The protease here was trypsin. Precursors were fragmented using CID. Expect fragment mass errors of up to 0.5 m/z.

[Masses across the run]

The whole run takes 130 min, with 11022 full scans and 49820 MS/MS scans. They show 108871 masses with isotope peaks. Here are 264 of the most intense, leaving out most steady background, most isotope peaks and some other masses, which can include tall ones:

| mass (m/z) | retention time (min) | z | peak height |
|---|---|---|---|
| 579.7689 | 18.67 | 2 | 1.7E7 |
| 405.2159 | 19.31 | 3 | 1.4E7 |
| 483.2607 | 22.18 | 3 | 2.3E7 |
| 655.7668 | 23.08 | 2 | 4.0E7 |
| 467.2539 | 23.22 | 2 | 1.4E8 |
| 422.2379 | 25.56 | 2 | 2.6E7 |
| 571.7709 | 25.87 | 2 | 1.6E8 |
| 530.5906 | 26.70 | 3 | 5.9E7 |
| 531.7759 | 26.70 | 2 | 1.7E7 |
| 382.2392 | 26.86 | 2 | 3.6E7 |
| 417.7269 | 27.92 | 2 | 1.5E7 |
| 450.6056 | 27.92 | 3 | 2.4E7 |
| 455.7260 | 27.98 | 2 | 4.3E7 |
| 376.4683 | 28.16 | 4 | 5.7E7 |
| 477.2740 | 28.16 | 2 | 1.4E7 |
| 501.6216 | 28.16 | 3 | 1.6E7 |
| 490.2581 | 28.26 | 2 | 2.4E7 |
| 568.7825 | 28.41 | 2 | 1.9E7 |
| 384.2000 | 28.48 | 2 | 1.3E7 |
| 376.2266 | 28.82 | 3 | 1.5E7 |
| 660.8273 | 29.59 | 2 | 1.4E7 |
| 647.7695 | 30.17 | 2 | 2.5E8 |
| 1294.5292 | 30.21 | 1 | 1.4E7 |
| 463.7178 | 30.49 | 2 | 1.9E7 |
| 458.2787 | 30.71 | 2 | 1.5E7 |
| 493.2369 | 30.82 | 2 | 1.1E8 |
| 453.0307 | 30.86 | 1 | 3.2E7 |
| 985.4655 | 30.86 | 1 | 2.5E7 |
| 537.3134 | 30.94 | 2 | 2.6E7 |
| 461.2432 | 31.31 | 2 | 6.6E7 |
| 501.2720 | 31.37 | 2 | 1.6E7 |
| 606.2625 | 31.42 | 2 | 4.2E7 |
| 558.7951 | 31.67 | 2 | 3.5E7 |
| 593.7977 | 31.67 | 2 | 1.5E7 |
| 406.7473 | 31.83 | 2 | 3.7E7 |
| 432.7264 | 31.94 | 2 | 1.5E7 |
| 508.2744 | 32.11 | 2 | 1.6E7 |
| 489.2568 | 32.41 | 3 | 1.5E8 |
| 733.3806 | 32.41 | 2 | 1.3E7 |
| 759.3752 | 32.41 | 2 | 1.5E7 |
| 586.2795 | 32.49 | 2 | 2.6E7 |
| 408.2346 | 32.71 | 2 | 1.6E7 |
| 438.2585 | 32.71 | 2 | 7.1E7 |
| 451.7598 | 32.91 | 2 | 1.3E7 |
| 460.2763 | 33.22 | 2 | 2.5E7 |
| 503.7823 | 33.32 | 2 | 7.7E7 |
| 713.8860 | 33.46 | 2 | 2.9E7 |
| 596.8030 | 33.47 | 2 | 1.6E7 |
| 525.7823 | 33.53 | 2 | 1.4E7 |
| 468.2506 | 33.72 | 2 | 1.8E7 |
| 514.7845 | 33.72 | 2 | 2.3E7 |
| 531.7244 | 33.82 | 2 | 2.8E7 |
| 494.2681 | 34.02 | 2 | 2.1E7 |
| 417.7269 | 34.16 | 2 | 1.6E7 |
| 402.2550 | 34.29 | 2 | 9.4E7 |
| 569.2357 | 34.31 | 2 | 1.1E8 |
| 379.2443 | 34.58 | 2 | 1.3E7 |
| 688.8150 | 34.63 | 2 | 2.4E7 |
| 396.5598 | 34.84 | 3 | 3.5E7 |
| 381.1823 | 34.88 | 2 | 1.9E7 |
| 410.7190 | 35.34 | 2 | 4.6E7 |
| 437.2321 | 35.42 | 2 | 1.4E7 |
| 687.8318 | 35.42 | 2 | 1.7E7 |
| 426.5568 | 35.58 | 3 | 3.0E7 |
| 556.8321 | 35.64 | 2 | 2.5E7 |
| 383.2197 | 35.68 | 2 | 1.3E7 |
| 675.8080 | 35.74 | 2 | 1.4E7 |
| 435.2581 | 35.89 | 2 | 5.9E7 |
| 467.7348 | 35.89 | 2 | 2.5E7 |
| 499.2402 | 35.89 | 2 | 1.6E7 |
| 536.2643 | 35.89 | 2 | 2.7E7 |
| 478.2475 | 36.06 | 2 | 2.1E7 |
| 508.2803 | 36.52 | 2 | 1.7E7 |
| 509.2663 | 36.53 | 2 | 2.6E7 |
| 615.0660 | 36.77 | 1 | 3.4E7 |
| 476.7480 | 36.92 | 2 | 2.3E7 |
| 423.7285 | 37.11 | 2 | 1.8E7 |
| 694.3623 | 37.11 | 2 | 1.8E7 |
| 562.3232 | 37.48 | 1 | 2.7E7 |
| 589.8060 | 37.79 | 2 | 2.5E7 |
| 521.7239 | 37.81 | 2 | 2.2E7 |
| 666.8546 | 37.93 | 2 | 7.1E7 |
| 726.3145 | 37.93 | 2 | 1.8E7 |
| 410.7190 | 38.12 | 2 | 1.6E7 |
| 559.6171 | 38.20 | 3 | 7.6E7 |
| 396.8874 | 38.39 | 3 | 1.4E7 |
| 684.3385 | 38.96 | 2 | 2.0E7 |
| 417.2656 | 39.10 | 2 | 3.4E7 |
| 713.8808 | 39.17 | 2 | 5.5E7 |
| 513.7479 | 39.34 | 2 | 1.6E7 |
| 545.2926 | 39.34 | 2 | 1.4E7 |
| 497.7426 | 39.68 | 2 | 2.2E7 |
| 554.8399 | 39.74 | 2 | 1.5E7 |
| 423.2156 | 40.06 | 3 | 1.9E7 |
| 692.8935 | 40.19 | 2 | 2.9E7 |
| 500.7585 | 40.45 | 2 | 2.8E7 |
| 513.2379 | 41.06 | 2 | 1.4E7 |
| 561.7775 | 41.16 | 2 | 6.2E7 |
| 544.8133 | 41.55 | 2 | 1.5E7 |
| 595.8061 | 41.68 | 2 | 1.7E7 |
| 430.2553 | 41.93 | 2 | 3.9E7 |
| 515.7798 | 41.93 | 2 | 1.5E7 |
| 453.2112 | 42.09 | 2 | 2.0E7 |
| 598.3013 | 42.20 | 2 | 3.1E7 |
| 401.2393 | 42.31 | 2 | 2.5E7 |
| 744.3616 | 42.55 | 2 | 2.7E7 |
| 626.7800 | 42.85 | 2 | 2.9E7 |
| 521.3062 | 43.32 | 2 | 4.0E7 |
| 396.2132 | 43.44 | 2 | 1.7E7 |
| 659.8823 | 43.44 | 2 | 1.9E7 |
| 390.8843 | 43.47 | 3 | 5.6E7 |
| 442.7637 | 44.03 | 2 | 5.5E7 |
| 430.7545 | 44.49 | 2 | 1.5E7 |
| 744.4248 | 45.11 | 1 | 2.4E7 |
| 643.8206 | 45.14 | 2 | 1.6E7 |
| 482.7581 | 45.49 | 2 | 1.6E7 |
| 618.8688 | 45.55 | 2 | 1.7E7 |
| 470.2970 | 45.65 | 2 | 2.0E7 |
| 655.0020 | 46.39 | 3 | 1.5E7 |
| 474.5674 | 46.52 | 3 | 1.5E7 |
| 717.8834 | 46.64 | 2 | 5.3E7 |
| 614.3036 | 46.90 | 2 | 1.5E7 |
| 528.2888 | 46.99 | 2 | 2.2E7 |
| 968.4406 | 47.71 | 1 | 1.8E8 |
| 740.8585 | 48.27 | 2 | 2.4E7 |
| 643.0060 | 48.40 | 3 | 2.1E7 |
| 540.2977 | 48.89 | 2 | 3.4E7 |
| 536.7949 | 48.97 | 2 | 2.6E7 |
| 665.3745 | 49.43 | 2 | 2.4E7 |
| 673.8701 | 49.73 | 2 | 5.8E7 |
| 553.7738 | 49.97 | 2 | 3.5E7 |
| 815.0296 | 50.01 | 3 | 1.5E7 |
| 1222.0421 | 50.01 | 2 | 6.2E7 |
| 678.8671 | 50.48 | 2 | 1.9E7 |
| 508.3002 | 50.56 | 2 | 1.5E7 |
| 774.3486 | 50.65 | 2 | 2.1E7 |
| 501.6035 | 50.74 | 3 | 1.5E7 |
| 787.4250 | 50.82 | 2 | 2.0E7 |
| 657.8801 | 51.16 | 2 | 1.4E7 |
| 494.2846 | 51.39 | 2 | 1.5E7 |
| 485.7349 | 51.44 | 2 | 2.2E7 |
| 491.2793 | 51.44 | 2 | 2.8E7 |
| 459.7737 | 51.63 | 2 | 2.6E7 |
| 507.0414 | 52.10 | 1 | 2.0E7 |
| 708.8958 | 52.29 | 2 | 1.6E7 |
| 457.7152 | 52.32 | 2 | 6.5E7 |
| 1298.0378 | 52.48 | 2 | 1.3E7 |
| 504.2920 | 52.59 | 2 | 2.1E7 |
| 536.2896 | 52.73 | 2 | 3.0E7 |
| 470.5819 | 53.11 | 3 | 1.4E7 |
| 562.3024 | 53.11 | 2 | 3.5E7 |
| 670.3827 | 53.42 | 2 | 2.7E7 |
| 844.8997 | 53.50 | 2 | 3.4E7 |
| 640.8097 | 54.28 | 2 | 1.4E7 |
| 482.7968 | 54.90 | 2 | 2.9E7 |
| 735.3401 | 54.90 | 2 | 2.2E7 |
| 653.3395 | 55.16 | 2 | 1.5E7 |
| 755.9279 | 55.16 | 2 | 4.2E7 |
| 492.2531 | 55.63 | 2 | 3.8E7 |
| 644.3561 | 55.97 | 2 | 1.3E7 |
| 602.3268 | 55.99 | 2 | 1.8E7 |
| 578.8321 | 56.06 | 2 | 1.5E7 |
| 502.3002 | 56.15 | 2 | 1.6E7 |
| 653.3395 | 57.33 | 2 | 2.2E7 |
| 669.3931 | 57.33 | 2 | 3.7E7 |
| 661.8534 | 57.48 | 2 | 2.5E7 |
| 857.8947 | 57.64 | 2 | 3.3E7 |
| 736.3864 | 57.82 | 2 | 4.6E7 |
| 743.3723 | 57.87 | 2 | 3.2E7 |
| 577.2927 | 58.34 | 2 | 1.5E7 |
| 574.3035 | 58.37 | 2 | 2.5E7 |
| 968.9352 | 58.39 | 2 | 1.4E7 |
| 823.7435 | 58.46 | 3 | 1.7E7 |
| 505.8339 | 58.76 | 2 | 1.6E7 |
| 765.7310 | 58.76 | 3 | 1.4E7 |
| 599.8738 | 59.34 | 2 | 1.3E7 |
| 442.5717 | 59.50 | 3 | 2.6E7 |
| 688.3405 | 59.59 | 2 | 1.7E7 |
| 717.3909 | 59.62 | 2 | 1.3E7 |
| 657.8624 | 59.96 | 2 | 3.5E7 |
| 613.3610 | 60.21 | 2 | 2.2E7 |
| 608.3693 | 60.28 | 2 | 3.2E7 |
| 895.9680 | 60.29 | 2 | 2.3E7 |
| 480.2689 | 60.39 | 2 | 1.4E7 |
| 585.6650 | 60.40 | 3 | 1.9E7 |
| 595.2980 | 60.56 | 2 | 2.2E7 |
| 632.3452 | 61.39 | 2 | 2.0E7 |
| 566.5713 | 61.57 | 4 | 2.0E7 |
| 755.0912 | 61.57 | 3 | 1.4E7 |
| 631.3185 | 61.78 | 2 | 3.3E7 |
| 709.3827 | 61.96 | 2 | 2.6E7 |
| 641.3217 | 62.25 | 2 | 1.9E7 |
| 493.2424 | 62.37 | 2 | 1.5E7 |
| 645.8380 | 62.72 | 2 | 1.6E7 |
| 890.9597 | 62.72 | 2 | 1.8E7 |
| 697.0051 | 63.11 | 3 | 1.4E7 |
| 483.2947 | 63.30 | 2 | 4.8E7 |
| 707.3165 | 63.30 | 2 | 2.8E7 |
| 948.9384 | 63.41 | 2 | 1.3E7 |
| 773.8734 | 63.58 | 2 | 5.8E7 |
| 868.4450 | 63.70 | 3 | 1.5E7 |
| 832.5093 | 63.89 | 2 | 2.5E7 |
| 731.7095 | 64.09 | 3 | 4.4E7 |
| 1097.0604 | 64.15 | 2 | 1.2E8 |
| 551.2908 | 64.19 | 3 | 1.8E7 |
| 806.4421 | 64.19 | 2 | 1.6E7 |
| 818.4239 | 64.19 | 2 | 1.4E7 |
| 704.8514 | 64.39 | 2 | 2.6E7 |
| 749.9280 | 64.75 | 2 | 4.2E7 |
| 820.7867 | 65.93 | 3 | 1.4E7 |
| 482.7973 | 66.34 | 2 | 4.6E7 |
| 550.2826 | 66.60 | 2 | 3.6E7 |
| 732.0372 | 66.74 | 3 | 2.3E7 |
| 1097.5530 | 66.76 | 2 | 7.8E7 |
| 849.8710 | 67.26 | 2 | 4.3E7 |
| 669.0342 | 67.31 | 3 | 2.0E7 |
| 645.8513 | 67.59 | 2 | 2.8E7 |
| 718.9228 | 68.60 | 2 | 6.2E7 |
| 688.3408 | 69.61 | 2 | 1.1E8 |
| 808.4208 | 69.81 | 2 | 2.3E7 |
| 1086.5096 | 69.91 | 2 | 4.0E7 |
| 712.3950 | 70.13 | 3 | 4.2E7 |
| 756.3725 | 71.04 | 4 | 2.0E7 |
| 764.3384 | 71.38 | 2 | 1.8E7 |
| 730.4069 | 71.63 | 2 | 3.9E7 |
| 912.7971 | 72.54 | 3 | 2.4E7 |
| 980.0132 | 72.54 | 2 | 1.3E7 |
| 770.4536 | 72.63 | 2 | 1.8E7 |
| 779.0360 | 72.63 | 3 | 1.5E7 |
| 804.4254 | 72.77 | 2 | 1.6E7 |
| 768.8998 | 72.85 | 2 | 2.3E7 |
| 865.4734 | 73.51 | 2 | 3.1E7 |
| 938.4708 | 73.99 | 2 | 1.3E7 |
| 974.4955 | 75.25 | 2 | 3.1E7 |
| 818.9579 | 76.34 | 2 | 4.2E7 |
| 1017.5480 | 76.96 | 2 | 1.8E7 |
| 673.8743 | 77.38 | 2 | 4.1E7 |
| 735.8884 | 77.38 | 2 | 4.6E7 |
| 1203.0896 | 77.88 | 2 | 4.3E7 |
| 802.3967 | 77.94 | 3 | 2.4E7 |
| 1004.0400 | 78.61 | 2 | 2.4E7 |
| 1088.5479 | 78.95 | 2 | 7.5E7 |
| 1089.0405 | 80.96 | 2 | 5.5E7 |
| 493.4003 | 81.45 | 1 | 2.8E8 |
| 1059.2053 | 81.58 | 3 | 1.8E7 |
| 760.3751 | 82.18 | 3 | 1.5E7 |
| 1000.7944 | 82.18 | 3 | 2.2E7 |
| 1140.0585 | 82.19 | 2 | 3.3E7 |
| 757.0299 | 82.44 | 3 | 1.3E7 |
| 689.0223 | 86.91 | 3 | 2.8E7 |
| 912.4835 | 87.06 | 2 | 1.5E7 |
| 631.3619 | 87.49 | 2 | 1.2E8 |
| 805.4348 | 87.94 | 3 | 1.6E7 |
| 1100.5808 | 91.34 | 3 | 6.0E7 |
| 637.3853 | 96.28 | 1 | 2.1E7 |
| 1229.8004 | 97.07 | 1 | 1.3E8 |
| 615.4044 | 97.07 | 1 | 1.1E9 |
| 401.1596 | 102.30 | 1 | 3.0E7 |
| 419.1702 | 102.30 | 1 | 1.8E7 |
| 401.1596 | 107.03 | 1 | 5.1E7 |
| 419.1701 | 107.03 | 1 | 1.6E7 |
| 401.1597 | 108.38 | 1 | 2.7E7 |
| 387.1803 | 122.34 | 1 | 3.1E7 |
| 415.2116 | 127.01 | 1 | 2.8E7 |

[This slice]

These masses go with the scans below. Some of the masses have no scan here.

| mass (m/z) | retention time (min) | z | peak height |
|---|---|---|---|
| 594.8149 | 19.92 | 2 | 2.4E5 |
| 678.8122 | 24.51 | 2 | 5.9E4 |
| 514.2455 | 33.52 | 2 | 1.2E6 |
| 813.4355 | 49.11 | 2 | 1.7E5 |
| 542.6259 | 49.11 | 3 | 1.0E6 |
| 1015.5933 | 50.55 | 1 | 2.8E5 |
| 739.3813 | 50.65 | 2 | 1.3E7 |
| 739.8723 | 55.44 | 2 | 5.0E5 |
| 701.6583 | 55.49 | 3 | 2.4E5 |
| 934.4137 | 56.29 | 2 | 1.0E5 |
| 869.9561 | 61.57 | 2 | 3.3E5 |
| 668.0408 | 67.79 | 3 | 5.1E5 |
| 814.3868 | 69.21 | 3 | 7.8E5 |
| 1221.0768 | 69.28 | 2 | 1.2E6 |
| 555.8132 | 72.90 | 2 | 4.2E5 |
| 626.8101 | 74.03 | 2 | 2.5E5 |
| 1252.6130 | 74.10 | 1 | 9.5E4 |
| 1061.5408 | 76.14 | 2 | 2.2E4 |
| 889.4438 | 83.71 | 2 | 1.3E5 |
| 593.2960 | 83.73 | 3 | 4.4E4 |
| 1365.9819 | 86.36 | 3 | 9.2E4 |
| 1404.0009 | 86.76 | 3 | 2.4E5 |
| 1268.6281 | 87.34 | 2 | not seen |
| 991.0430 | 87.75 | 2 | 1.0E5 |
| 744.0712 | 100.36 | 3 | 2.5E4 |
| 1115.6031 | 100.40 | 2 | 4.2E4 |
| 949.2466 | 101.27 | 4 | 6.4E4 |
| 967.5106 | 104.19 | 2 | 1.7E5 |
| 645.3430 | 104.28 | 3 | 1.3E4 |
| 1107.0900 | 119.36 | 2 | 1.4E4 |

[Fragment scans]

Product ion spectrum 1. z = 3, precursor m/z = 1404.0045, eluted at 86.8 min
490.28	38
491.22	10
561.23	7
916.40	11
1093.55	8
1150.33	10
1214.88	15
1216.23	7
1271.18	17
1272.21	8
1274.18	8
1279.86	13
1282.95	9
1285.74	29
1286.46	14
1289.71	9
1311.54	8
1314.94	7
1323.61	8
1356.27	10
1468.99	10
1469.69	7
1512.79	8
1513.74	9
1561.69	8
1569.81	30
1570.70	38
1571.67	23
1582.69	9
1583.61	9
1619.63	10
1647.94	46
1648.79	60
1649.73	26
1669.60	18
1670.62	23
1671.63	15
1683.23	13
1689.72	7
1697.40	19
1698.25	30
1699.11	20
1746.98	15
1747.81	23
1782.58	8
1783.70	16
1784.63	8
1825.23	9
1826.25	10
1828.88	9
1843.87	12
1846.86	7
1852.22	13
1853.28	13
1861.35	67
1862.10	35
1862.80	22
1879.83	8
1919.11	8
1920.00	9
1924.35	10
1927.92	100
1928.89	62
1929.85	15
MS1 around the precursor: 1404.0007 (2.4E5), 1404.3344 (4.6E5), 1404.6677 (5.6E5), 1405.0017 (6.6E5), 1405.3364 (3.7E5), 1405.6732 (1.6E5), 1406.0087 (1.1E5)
Sequence: GADIPTYVVGVNAQDYDHDVANIISNASC[+57.0215]TTNC[+57.0215]LAPFVK
Estimated confidence: fairly confident
Other candidates: none close
Peak assignments:
1861.35 → b35 2+
1647.94 → y30 2+
490.28 → y4
1569.81 → y28 2+
1670.62 → y15 isotope
1697.40 → y31 2+
1669.60 → y15
1271.18 → b24 2+
1746.98 → y32 2+
1214.88 → b23 2+
916.40 → b9
1619.63 → y29 2+
491.22 → y4 isotope
1582.69 → y14
1825.23 → b34 2+
1583.61 → y14 isotope
1274.18 → y23 2+
1512.79 → y27 2+
561.23 → y5
1314.94 → b25 2+

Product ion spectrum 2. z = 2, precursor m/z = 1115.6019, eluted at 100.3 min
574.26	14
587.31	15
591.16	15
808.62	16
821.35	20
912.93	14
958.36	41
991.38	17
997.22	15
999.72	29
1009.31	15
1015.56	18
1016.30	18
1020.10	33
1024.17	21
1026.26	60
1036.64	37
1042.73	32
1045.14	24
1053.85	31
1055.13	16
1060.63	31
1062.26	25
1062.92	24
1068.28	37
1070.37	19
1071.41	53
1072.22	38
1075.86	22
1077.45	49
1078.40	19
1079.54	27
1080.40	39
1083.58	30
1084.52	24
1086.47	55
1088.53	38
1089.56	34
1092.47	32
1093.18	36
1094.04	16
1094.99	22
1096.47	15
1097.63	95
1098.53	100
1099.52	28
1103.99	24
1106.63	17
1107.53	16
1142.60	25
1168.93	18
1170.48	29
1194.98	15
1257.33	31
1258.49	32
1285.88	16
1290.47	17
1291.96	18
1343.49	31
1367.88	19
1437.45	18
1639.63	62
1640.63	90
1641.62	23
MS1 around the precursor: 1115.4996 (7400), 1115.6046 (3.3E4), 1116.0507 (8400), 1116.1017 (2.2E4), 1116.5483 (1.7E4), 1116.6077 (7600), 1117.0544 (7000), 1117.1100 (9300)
Sequence: QLDYAPATISVLEEIVGAVGGK
Estimated confidence: fairly confident
Other candidates: none close
Peak assignments:
1639.63 → y17
1071.41 → y11
958.36 → y10
1072.22 → y11 isotope
1257.33 → y13
1170.48 → y12
1106.63 → p-H2O 2+
591.16 → b5
587.31 → y7
574.26 → b5-NH3

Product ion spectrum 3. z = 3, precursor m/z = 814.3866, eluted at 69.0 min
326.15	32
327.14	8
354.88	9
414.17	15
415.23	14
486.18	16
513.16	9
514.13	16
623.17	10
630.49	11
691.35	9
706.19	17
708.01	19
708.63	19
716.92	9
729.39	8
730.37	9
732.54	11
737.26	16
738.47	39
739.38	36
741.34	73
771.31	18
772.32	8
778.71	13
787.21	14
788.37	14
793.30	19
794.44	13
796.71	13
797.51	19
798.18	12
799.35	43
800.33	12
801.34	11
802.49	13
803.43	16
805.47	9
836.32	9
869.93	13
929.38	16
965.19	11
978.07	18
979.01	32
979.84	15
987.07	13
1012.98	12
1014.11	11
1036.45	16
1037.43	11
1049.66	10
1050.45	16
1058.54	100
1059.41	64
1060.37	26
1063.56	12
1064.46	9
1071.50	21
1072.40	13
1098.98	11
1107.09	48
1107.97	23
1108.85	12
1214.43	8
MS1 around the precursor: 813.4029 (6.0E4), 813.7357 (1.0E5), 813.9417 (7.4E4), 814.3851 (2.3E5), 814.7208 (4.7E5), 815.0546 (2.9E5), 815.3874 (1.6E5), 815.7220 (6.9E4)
Sequence: WLATDESPYTLQAEVNHC[+57.0215]PPI
Estimated confidence: confident
Other candidates: none close
Peak assignments:
1058.54 → b18 2+
1107.09 → b19 2+
326.15 → y3
1071.50 → y19 2+
771.31 → y13 2+
737.26 → y6
486.18 → y4
803.43 → b14 2+ or b7
1036.45 → y9
1063.56 → b9
630.49 → b11-H2O 2+ or y11-H2O 2+
1037.43 → y9 isotope
623.17 → y5
1064.46 → b9 isotope
836.32 → y7

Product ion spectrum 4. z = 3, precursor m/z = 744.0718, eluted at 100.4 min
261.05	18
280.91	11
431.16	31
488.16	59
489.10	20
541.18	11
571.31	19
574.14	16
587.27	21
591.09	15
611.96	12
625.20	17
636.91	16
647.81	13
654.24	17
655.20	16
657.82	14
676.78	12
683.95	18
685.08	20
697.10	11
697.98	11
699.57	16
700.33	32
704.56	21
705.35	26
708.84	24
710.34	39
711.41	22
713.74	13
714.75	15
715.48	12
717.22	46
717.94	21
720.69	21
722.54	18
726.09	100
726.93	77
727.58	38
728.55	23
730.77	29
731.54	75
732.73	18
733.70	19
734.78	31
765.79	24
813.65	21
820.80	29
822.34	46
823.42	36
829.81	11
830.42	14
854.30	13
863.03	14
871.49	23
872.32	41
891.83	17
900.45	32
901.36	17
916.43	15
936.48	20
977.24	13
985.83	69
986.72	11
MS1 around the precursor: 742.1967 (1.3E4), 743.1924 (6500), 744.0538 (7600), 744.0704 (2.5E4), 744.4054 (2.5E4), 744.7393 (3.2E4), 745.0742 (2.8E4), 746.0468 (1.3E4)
Sequence: QLDYAPATISVLEEIVGAVGGK
Estimated confidence: fairly confident
Other candidates: none close
Peak assignments:
985.83 → b19 2+
488.16 → y6
822.34 → b15 2+
872.32 → b16 2+
900.45 → b17 2+
700.33 → y8
431.16 → y5
765.79 → b14 2+
587.27 → y7
489.10 → y6 isotope
261.05 → y3
574.14 → b5-NH3
636.91 → b12 2+
591.09 → b5

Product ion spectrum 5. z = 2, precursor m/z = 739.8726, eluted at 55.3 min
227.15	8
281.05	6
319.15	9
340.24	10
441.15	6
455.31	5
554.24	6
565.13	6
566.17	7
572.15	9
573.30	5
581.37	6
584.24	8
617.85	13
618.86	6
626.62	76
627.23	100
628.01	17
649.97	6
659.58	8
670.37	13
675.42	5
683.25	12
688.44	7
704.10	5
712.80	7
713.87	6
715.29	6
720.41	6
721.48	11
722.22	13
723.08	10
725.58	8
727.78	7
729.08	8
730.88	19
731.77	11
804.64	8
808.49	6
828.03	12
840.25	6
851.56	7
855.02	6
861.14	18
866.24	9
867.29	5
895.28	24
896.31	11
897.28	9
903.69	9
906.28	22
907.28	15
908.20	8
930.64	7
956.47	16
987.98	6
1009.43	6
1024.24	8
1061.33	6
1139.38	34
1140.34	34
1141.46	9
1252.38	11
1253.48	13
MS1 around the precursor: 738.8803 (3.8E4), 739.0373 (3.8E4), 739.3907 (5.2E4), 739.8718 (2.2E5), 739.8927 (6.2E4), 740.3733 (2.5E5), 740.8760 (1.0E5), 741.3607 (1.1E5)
Sequence: LLLN[+0.9840]ESNEFVGDK
Estimated confidence: confident
Other candidates: none close
Peak assignments:
627.23 → y11 2+
1139.38 → y10
895.28 → y8
730.88 → p-H2O 2+
617.85 → y11-H2O 2+
683.25 → y12 2+
1252.38 → y11
340.24 → b3
319.15 → y3
1024.24 → y9
227.15 → b2
584.24 → b5
566.17 → b5-H2O
565.13 → y5
1061.33 → b9
455.31 → b4

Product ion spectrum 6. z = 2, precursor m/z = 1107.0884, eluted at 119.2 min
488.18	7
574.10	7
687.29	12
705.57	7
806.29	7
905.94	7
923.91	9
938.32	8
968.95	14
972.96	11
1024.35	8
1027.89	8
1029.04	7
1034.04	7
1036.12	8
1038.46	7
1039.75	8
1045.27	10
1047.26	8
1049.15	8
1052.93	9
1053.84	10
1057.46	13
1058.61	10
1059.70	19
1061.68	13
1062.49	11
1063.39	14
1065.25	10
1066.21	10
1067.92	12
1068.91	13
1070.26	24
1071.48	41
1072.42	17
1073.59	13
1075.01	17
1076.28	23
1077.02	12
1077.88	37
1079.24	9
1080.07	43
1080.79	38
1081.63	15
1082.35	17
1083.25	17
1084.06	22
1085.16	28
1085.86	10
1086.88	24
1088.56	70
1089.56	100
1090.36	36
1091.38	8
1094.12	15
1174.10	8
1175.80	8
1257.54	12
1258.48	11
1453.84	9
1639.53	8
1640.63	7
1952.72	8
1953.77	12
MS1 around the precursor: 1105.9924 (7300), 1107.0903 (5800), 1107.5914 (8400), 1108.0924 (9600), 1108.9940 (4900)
Against scan 2, this peptide measures about 17.03 Da lighter. The peaks in common include scan 2's y11 and y13. Moved by the same mass: that scan's b5 to 574.10.
Sequence: [-17.0265]-QLDYAPATISVLEEIVGAVGGK
Estimated confidence: tentative
Other candidates: none close
Peak assignments:
1071.48 → y11
1072.42 → y11 isotope
1257.54 → y13
1258.48 → y13 isotope
1453.84 → y15-H2O
938.32 → b9-H2O
574.10 → b5
488.18 → y6

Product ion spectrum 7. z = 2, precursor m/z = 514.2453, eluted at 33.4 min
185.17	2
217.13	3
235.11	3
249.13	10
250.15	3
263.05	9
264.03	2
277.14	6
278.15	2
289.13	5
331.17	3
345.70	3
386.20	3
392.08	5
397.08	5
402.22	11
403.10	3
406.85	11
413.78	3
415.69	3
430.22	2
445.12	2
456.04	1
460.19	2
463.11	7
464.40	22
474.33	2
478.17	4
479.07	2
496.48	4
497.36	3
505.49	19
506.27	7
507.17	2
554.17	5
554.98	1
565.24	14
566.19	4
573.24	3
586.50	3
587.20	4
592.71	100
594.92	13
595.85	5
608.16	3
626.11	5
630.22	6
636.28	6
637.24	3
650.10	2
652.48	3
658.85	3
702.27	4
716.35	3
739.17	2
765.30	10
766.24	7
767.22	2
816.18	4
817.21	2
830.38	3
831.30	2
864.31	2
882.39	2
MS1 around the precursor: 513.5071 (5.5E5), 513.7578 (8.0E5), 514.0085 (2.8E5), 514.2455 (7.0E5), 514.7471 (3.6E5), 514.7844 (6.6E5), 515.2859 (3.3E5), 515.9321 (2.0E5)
Sequence: FDEAYINR
Estimated confidence: confident
Other candidates: none close
Peak assignments:
505.49 → p-H2O 2+
565.24 → y4
402.22 → y3
765.30 → y6
263.05 → b2
463.11 → b4
636.28 → y5
392.08 → b3
289.13 → y2
626.11 → b5
566.19 → y4 isotope
403.10 → y3 isotope
235.11 → a2
637.24 → y5 isotope
608.16 → b5-H2O
445.12 → b4-H2O

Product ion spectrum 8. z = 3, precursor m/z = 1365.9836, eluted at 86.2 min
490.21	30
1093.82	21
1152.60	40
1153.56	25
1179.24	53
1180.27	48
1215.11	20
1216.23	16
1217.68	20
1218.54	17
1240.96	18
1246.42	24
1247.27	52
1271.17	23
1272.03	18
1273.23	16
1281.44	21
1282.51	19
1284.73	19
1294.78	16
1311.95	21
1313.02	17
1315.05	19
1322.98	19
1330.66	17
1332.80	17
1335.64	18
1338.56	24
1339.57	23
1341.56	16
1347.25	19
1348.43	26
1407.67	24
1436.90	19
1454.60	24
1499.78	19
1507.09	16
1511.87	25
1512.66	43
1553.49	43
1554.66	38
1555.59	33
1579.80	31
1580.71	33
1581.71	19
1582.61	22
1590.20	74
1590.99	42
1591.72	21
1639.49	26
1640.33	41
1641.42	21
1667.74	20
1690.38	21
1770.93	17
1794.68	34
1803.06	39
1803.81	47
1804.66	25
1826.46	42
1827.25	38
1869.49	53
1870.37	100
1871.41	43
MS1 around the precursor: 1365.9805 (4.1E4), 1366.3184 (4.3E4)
Compared with scan 1, the neutral mass is about 114.06 Da lighter. Shared peaks include that scan's b24 2+, b25 2+ and y4. Shifted by that mass, divided by the ion's charge: scan 1's y28 2+ to 1512.66, y31 2+ to 1640.33.
Sequence: GADIPTYVVGVNAQDYDHDVANIISNASCTTNCLAPFVK
Estimated confidence: fairly confident
Other candidates: none close
Peak assignments:
1870.37 → y35 2+
1247.27 → y35 3+
1512.66 → y28 2+
1640.33 → y31 2+
490.21 → y4
1407.67 → b27 2+
1271.17 → b24 2+
1093.82 → y10 or y31 3+
1315.05 → b25 2+
1347.25 → y38 3+ or y25-H2O 2+

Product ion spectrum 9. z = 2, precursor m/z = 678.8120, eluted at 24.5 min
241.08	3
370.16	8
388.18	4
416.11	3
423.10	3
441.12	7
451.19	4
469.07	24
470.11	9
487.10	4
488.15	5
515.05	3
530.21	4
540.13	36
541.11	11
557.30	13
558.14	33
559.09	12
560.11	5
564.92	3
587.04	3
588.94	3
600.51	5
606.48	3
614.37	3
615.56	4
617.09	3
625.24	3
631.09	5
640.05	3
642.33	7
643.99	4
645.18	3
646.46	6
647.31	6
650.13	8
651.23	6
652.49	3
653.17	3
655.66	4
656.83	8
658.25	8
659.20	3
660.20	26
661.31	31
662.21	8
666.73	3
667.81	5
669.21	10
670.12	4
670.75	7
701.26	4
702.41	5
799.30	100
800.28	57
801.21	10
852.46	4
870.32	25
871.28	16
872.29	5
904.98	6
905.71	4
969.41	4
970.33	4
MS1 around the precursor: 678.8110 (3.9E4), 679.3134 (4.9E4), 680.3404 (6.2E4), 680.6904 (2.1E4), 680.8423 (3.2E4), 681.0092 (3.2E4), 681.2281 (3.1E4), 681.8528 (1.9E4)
Sequence: EEEVAPPAEEEK
Estimated confidence: fairly confident
Other candidates: none close
Peak assignments:
799.30 → y7
800.28 → y7 isotope
540.13 → b5-H2O
558.14 → b5
870.32 → y8
469.07 → b4-H2O
871.28 → y8 isotope
559.09 → b5 isotope
541.11 → b5-H2O isotope
470.11 → b4-H2O isotope
370.16 → b3-H2O
487.10 → b4
969.41 → y9
530.21 → a5
241.08 → b2-H2O

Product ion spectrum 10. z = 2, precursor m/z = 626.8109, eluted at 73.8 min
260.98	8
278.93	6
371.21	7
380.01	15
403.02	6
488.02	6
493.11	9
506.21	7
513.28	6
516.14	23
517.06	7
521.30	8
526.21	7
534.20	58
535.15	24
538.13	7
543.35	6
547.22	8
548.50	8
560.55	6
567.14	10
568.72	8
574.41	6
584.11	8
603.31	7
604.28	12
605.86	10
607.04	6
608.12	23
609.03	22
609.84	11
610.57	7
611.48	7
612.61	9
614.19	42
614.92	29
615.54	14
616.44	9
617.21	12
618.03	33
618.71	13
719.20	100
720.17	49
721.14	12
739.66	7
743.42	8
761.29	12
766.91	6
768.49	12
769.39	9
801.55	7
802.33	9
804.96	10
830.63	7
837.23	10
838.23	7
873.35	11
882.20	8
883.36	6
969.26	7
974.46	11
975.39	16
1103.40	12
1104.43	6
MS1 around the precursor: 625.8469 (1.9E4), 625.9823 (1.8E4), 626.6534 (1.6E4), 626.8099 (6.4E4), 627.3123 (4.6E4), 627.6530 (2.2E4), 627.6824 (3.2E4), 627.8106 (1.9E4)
Sequence: LGISYPELTEM
Estimated confidence: confident
Other candidates: none close
Peak assignments:
719.20 → y6
534.20 → b5
720.17 → y6 isotope
618.03 → p-H2O 2+
535.15 → b5 isotope
516.14 → b5-H2O
380.01 → y3
1103.40 → b10
873.35 → b8
974.46 → b9
493.11 → y4
882.20 → y7
260.98 → y2-H2O
969.26 → y8
506.21 → a5
371.21 → b4
517.06 → b5-H2O isotope
603.31 → a6
278.93 → y2
1104.43 → b10 isotope

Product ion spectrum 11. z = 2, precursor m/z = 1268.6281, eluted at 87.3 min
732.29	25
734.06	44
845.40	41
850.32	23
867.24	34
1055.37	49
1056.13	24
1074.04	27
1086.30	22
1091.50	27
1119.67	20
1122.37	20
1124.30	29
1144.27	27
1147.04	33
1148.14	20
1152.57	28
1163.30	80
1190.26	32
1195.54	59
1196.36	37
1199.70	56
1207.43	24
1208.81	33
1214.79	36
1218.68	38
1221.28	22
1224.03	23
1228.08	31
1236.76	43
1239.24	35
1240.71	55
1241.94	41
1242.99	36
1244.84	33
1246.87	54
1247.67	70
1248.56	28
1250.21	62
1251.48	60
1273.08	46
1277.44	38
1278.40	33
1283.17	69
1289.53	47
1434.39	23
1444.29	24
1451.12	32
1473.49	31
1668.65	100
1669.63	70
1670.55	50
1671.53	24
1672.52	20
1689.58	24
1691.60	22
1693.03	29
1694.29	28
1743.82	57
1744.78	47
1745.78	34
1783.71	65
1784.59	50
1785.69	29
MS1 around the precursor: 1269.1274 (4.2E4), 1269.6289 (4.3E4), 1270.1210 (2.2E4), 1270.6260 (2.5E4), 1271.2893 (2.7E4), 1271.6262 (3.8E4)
Sequence: no confident match

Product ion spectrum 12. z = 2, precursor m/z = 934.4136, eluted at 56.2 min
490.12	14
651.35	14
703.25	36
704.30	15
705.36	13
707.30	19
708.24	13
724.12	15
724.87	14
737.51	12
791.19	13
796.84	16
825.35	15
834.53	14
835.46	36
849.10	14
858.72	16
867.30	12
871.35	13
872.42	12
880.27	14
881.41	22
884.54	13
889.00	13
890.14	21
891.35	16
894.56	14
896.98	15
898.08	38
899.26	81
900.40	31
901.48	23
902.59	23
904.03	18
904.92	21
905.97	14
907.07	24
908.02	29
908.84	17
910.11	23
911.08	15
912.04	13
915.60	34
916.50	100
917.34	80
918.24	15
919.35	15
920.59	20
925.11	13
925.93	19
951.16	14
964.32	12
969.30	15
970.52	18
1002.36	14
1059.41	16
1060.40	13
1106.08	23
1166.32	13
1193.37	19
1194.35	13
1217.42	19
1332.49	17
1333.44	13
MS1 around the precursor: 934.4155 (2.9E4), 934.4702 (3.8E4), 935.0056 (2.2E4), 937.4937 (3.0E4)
Sequence: LC[+57.0215]DFN[+0.9840]GTC[+57.0215]PVNVDDLK
Estimated confidence: leaning
Other candidates: none close
Peak assignments:
899.26 → y8
703.25 → y6
900.40 → y8 isotope
1217.42 → y11
1332.49 → y12
1059.41 → y9
969.30 → b8
704.30 → y6 isotope
490.12 → y4
951.16 → b8-H2O
1060.40 → y9 isotope
1333.44 → y12 isotope
791.19 → b7-H2O

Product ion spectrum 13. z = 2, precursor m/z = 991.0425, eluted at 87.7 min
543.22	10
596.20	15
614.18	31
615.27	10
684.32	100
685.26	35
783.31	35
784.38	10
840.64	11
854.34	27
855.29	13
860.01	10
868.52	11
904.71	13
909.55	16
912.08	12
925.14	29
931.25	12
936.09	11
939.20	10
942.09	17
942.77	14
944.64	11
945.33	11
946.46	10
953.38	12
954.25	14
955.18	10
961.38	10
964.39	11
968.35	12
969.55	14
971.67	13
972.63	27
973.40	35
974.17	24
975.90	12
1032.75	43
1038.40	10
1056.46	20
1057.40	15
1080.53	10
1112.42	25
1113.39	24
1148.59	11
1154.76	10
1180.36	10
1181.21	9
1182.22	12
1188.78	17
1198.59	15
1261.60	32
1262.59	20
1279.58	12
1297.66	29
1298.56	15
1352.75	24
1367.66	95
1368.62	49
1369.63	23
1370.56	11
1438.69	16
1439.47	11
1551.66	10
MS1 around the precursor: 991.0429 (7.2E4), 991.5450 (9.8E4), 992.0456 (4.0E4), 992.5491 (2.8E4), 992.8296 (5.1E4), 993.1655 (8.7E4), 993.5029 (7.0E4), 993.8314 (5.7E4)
Sequence: GDASVLAPTLMAAVPAILDR
Estimated confidence: fairly confident
Other candidates: none close
Peak assignments:
684.32 → y6
1367.66 → y13
1368.62 → y13 isotope
685.26 → y6 isotope
783.31 → y7
614.18 → b7
1297.66 → b14
854.34 → y8
1056.46 → y10 or b11
1438.69 → y14
596.20 → b7-H2O
1298.56 → b14 isotope
1198.59 → b13
855.29 → y8 isotope
1279.58 → b14-H2O
615.27 → b7 isotope
1038.40 → b11-H2O
1551.66 → y15
784.38 → y7 isotope
543.22 → b6

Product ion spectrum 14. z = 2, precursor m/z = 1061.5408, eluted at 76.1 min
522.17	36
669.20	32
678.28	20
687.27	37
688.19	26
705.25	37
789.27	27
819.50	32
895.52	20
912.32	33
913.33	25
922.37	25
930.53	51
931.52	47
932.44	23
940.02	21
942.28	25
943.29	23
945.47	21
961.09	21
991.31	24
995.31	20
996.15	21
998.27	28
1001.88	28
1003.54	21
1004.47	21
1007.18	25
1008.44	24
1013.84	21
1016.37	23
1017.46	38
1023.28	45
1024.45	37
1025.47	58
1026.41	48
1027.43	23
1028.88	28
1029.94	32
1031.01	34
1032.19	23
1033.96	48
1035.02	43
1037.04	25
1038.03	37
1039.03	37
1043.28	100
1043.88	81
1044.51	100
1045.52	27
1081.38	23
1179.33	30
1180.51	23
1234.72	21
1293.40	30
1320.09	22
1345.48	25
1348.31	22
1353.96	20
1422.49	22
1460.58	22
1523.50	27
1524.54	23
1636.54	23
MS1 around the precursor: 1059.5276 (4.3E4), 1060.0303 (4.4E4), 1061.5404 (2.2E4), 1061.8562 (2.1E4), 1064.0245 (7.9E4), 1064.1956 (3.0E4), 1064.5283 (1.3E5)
Sequence: MLAGILTENGVTDEGVLFDK
Estimated confidence: confident
Other candidates: none close
Peak assignments:
1023.28 → y9
1024.45 → y9 isotope
522.17 → y4
1293.40 → y12
1179.33 → y11
1523.50 → y14
789.27 → y7-H2O
922.37 → y8
1524.54 → y14 isotope
1180.51 → y11 isotope
1636.54 → y15
1081.38 → b11-H2O
1422.49 → y13
996.15 → y19 2+
678.28 → y6

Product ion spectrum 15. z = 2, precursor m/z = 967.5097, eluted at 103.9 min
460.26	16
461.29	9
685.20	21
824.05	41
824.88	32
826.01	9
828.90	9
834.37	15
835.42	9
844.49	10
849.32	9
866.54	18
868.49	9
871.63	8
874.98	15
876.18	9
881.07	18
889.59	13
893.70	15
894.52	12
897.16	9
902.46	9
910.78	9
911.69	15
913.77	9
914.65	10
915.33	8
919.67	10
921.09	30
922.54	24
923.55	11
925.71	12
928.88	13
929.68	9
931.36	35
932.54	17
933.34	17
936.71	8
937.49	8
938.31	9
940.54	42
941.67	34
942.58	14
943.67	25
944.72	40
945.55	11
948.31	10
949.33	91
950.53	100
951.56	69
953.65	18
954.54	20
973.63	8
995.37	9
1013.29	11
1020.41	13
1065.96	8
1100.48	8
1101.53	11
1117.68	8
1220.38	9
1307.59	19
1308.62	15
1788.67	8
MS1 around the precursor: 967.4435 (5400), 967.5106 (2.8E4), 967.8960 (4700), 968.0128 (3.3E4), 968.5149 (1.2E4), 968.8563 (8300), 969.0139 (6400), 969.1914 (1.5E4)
Sequence: DATPEISEAVSNFLSLIK
Estimated confidence: fairly confident
Other candidates: none close
Peak assignments:
824.05 → y15 2+
921.09 → y8
1307.59 → y12
460.26 → y4
834.37 → y7
1308.62 → y12 isotope
1020.41 → y9
1013.29 → b10
995.37 → b10-H2O
1220.38 → y11
835.42 → y7 isotope
1100.48 → b11

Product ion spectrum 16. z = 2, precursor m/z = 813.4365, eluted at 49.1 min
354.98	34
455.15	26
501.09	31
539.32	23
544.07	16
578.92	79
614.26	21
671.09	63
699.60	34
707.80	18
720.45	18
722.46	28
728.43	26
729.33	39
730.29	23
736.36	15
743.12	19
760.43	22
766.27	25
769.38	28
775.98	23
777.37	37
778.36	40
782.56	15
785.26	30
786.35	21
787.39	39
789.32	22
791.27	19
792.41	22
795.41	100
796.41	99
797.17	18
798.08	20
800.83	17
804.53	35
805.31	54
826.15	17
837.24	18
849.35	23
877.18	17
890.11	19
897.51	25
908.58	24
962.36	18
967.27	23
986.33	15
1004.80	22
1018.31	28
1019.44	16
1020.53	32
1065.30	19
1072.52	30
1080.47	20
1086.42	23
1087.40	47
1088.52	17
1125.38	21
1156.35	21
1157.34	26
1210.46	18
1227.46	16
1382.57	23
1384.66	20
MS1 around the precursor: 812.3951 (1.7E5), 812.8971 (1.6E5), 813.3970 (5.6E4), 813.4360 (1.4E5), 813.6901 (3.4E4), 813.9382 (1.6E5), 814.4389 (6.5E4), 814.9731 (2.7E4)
Sequence: GIDIAHNQIYGSLPK
Estimated confidence: confident
Other candidates: none close
Peak assignments:
578.92 → y10 2+
671.09 → y12 2+
805.31 → p-NH3 2+
777.37 → y7
804.53 → p-H2O 2+
501.09 → y5
785.26 → y14 2+
728.43 → y13 2+
849.35 → b8
1382.57 → b13
760.43 → y7-NH3
614.26 → y11 2+
1125.38 → b10
962.36 → b9
1227.46 → y11

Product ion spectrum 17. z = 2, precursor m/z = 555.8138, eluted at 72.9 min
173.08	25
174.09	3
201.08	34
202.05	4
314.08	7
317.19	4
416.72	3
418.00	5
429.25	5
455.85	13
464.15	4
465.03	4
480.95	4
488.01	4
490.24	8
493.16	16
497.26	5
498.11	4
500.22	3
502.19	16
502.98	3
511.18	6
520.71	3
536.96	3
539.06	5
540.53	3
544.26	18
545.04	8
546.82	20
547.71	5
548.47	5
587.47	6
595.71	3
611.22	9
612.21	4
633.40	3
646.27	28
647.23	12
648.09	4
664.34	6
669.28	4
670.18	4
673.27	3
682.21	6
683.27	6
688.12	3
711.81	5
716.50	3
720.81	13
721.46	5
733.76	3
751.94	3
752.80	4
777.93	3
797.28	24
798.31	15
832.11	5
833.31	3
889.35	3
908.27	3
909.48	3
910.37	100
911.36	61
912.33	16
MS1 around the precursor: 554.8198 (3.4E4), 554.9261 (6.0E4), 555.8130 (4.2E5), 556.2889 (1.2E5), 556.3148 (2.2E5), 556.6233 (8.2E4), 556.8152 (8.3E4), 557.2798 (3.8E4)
Sequence: TVLDAFFLGK
Estimated confidence: confident
Other candidates: none close
Peak assignments:
910.37 → y8
911.36 → y8 isotope
201.08 → b2
173.08 → a2
797.28 → y7
546.82 → p-H2O 2+
798.31 → y7 isotope
455.85 → y8 2+
647.23 → b6
611.22 → y5
314.08 → b3
682.21 → y6
429.25 → b4
648.09 → b6 isotope
612.21 → y5 isotope
464.15 → y4
317.19 → y3
500.22 → b5
889.35 → b8-H2O

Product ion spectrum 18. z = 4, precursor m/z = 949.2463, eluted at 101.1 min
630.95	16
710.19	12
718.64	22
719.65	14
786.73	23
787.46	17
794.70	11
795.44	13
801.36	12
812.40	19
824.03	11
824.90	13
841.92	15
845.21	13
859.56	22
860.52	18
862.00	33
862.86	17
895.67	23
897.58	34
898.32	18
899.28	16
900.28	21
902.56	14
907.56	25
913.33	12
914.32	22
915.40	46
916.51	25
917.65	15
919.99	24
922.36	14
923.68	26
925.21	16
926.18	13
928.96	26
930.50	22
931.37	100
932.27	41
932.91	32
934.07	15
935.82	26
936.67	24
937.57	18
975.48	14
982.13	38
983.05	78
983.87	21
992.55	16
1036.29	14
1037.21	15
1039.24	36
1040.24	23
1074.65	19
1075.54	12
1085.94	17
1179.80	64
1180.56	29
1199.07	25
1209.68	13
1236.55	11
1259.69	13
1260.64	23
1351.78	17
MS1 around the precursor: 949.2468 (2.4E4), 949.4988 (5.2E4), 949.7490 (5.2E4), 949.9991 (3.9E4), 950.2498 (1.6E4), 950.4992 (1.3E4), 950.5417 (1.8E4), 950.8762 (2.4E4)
Sequence: ISPAIDHLDASDSNPLALGLAVVENLNELQAELHSK
Estimated confidence: fairly confident
Other candidates: none close
Peak assignments:
1179.80 → y22 2+
1039.24 → y19 2+
897.58 → y16 2+
862.00 → y15 2+
859.56 → b17 2+
1074.65 → y20 2+
812.40 → y7
795.44 → y7-NH3
824.03 → b16 2+

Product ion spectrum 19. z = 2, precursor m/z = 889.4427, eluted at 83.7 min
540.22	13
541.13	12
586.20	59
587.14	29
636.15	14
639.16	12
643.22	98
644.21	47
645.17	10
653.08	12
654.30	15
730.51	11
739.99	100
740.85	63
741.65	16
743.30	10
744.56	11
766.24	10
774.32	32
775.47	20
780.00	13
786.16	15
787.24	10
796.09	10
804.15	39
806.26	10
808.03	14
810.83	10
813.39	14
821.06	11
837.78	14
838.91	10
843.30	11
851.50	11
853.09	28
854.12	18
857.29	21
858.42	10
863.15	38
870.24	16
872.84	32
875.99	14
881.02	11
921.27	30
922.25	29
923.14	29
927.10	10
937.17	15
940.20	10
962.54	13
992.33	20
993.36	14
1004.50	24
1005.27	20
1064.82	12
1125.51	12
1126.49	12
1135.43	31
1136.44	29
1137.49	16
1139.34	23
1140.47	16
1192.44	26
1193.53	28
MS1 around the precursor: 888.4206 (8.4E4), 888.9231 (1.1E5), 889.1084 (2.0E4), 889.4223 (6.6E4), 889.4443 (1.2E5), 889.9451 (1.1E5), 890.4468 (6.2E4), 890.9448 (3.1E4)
Sequence: GLEPIEFAFMGPQWR
Estimated confidence: confident
Other candidates: none close
Peak assignments:
739.99 → y12 2+
643.22 → y5
586.20 → y4
644.21 → y5 isotope
804.15 → y13 2+
774.32 → y6
1135.43 → b10
921.27 → y7
587.14 → y4 isotope
1192.44 → b11
1139.34 → y9
857.29 → b8
775.47 → y6 isotope
992.33 → y8
1140.47 → y9 isotope
993.36 → y8 isotope
639.16 → b6
858.42 → b8 isotope

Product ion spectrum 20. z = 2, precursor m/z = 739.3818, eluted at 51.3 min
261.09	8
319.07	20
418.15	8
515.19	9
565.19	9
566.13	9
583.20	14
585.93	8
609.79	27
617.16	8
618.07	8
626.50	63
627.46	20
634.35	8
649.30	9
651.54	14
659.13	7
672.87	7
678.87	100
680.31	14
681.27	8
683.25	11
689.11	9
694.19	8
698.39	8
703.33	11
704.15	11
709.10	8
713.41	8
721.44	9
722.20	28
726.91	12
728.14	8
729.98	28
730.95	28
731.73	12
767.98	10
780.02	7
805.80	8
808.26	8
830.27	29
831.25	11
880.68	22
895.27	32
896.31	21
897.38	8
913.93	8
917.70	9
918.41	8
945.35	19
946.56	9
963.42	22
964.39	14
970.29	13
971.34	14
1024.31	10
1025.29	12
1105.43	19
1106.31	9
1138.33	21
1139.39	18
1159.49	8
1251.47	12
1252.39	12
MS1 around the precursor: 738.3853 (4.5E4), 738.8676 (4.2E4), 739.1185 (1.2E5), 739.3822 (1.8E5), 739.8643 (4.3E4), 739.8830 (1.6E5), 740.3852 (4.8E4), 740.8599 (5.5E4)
Compared with scan 5, the neutral mass is about 0.98 Da lighter. Recurring here: that scan's y3, y8 and y9.
Sequence: LLLNESNEFVGDK
Estimated confidence: confident
Other candidates: none close
Peak assignments:
626.50 → y11 2+
895.27 → y8
1138.33 → y10
319.07 → y3
1139.39 → y10 isotope
583.20 → b5
1251.47 → y11
1024.31 → y9
565.19 → y5 or b5-H2O
418.15 → y4
1159.49 → b10
808.26 → y7
694.19 → y6
617.16 → y11-H2O 2+

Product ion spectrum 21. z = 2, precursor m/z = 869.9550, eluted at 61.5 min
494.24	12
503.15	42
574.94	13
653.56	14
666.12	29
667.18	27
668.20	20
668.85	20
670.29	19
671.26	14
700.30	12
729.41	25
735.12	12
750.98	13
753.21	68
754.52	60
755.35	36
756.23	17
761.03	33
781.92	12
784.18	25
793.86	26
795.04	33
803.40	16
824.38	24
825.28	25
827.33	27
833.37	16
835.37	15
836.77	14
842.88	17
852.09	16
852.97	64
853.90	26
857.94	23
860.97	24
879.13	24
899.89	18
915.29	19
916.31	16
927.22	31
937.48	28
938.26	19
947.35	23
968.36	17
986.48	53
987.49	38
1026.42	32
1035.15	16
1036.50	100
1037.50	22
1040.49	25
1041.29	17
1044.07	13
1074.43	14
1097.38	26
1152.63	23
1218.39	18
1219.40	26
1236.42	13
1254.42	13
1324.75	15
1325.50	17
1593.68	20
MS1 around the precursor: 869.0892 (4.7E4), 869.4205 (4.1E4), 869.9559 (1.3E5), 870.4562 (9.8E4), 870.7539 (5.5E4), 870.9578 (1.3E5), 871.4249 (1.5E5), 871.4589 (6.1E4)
Sequence: AMLVTASQLASYDQIK
Estimated confidence: fairly confident
Other candidates: none close
Peak assignments:
753.21 → y6
986.48 → b10
503.15 → y4
987.49 → b10 isotope
666.12 → y5
937.48 → y8
1219.40 → b12-NH3
784.18 → b8-H2O
860.97 → p-H2O 2+
824.38 → y7
1152.63 → y10
915.29 → b9
1218.39 → b12-H2O
968.36 → b10-H2O
1324.75 → y12
1236.42 → b12

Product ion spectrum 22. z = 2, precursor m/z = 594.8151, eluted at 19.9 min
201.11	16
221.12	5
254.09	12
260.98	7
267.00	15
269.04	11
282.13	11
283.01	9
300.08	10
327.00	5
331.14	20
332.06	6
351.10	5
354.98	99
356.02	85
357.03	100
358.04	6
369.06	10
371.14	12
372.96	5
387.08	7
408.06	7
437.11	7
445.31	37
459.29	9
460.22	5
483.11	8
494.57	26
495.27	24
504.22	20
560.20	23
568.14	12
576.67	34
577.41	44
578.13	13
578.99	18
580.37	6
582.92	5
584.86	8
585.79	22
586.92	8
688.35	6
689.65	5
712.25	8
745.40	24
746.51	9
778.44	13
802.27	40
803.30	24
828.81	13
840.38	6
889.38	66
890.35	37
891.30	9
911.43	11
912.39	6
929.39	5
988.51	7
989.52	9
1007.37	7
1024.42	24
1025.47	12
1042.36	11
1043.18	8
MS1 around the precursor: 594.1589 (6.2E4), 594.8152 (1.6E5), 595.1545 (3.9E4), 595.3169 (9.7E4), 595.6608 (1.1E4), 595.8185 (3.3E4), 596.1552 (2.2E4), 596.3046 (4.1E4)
Sequence: EAVSGGQTQAIK
Estimated confidence: confident
Other candidates: none close
Peak assignments:
889.38 → y9
802.27 → y8
445.31 → y9 2+
890.35 → y9 isotope
1024.42 → b11-H2O
803.30 → y8 isotope
745.40 → y7
560.20 → y5
585.79 → p-H2O 2+
331.14 → y3
201.11 → b2
1025.47 → b11-H2O isotope
282.13 → b3-H2O
911.43 → b10-H2O
1042.36 → b11
369.06 → b4-H2O
300.08 → b3
459.29 → y4
746.51 → y7 isotope
483.11 → b6-H2O
1043.18 → b11 isotope
712.25 → b8-H2O
988.51 → y10
387.08 → b4
840.38 → b9-H2O
688.35 → y6
929.39 → b10

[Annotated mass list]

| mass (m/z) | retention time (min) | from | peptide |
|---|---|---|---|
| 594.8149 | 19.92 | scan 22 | EAVSGGQTQAIK |
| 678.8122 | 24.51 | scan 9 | EEEVAPPAEEEK |
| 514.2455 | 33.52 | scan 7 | FDEAYINR |
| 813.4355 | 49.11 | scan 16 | GIDIAHNQIYGSLPK |
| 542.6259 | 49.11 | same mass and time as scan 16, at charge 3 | GIDIAHNQIYGSLPK |
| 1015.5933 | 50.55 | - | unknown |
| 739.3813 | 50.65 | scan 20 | LLLNESNEFVGDK |
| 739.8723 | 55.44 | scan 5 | LLLN[+0.9840]ESNEFVGDK |
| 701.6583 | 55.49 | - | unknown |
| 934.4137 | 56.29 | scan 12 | LC[+57.0215]DFN[+0.9840]GTC[+57.0215]PVNVDDLK (uncertain) |
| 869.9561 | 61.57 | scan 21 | AMLVTASQLASYDQIK |
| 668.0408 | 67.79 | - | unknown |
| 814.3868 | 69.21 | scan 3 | WLATDESPYTLQAEVNHC[+57.0215]PPI |
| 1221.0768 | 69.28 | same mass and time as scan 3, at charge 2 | WLATDESPYTLQAEVNHC[+57.0215]PPI |
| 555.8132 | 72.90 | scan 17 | TVLDAFFLGK |
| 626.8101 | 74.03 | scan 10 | LGISYPELTEM |
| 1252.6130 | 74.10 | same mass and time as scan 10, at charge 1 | LGISYPELTEM |
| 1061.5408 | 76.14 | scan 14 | MLAGILTENGVTDEGVLFDK |
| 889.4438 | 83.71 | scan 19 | GLEPIEFAFMGPQWR |
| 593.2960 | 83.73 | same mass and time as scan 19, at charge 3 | GLEPIEFAFMGPQWR |
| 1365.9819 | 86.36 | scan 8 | GADIPTYVVGVNAQDYDHDVANIISNASCTTNCLAPFVK |
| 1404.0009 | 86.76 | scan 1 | GADIPTYVVGVNAQDYDHDVANIISNASC[+57.0215]TTNC[+57.0215]LAPFVK |
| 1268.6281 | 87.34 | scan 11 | unknown |
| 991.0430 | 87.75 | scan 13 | GDASVLAPTLMAAVPAILDR |
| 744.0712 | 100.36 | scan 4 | QLDYAPATISVLEEIVGAVGGK |
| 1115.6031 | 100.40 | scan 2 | QLDYAPATISVLEEIVGAVGGK |
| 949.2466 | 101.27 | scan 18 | ISPAIDHLDASDSNPLALGLAVVENLNELQAELHSK |
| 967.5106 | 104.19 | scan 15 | DATPEISEAVSNFLSLIK |
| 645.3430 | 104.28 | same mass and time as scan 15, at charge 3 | DATPEISEAVSNFLSLIK |
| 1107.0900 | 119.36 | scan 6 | [-17.0265]-QLDYAPATISVLEEIVGAVGGK (uncertain) |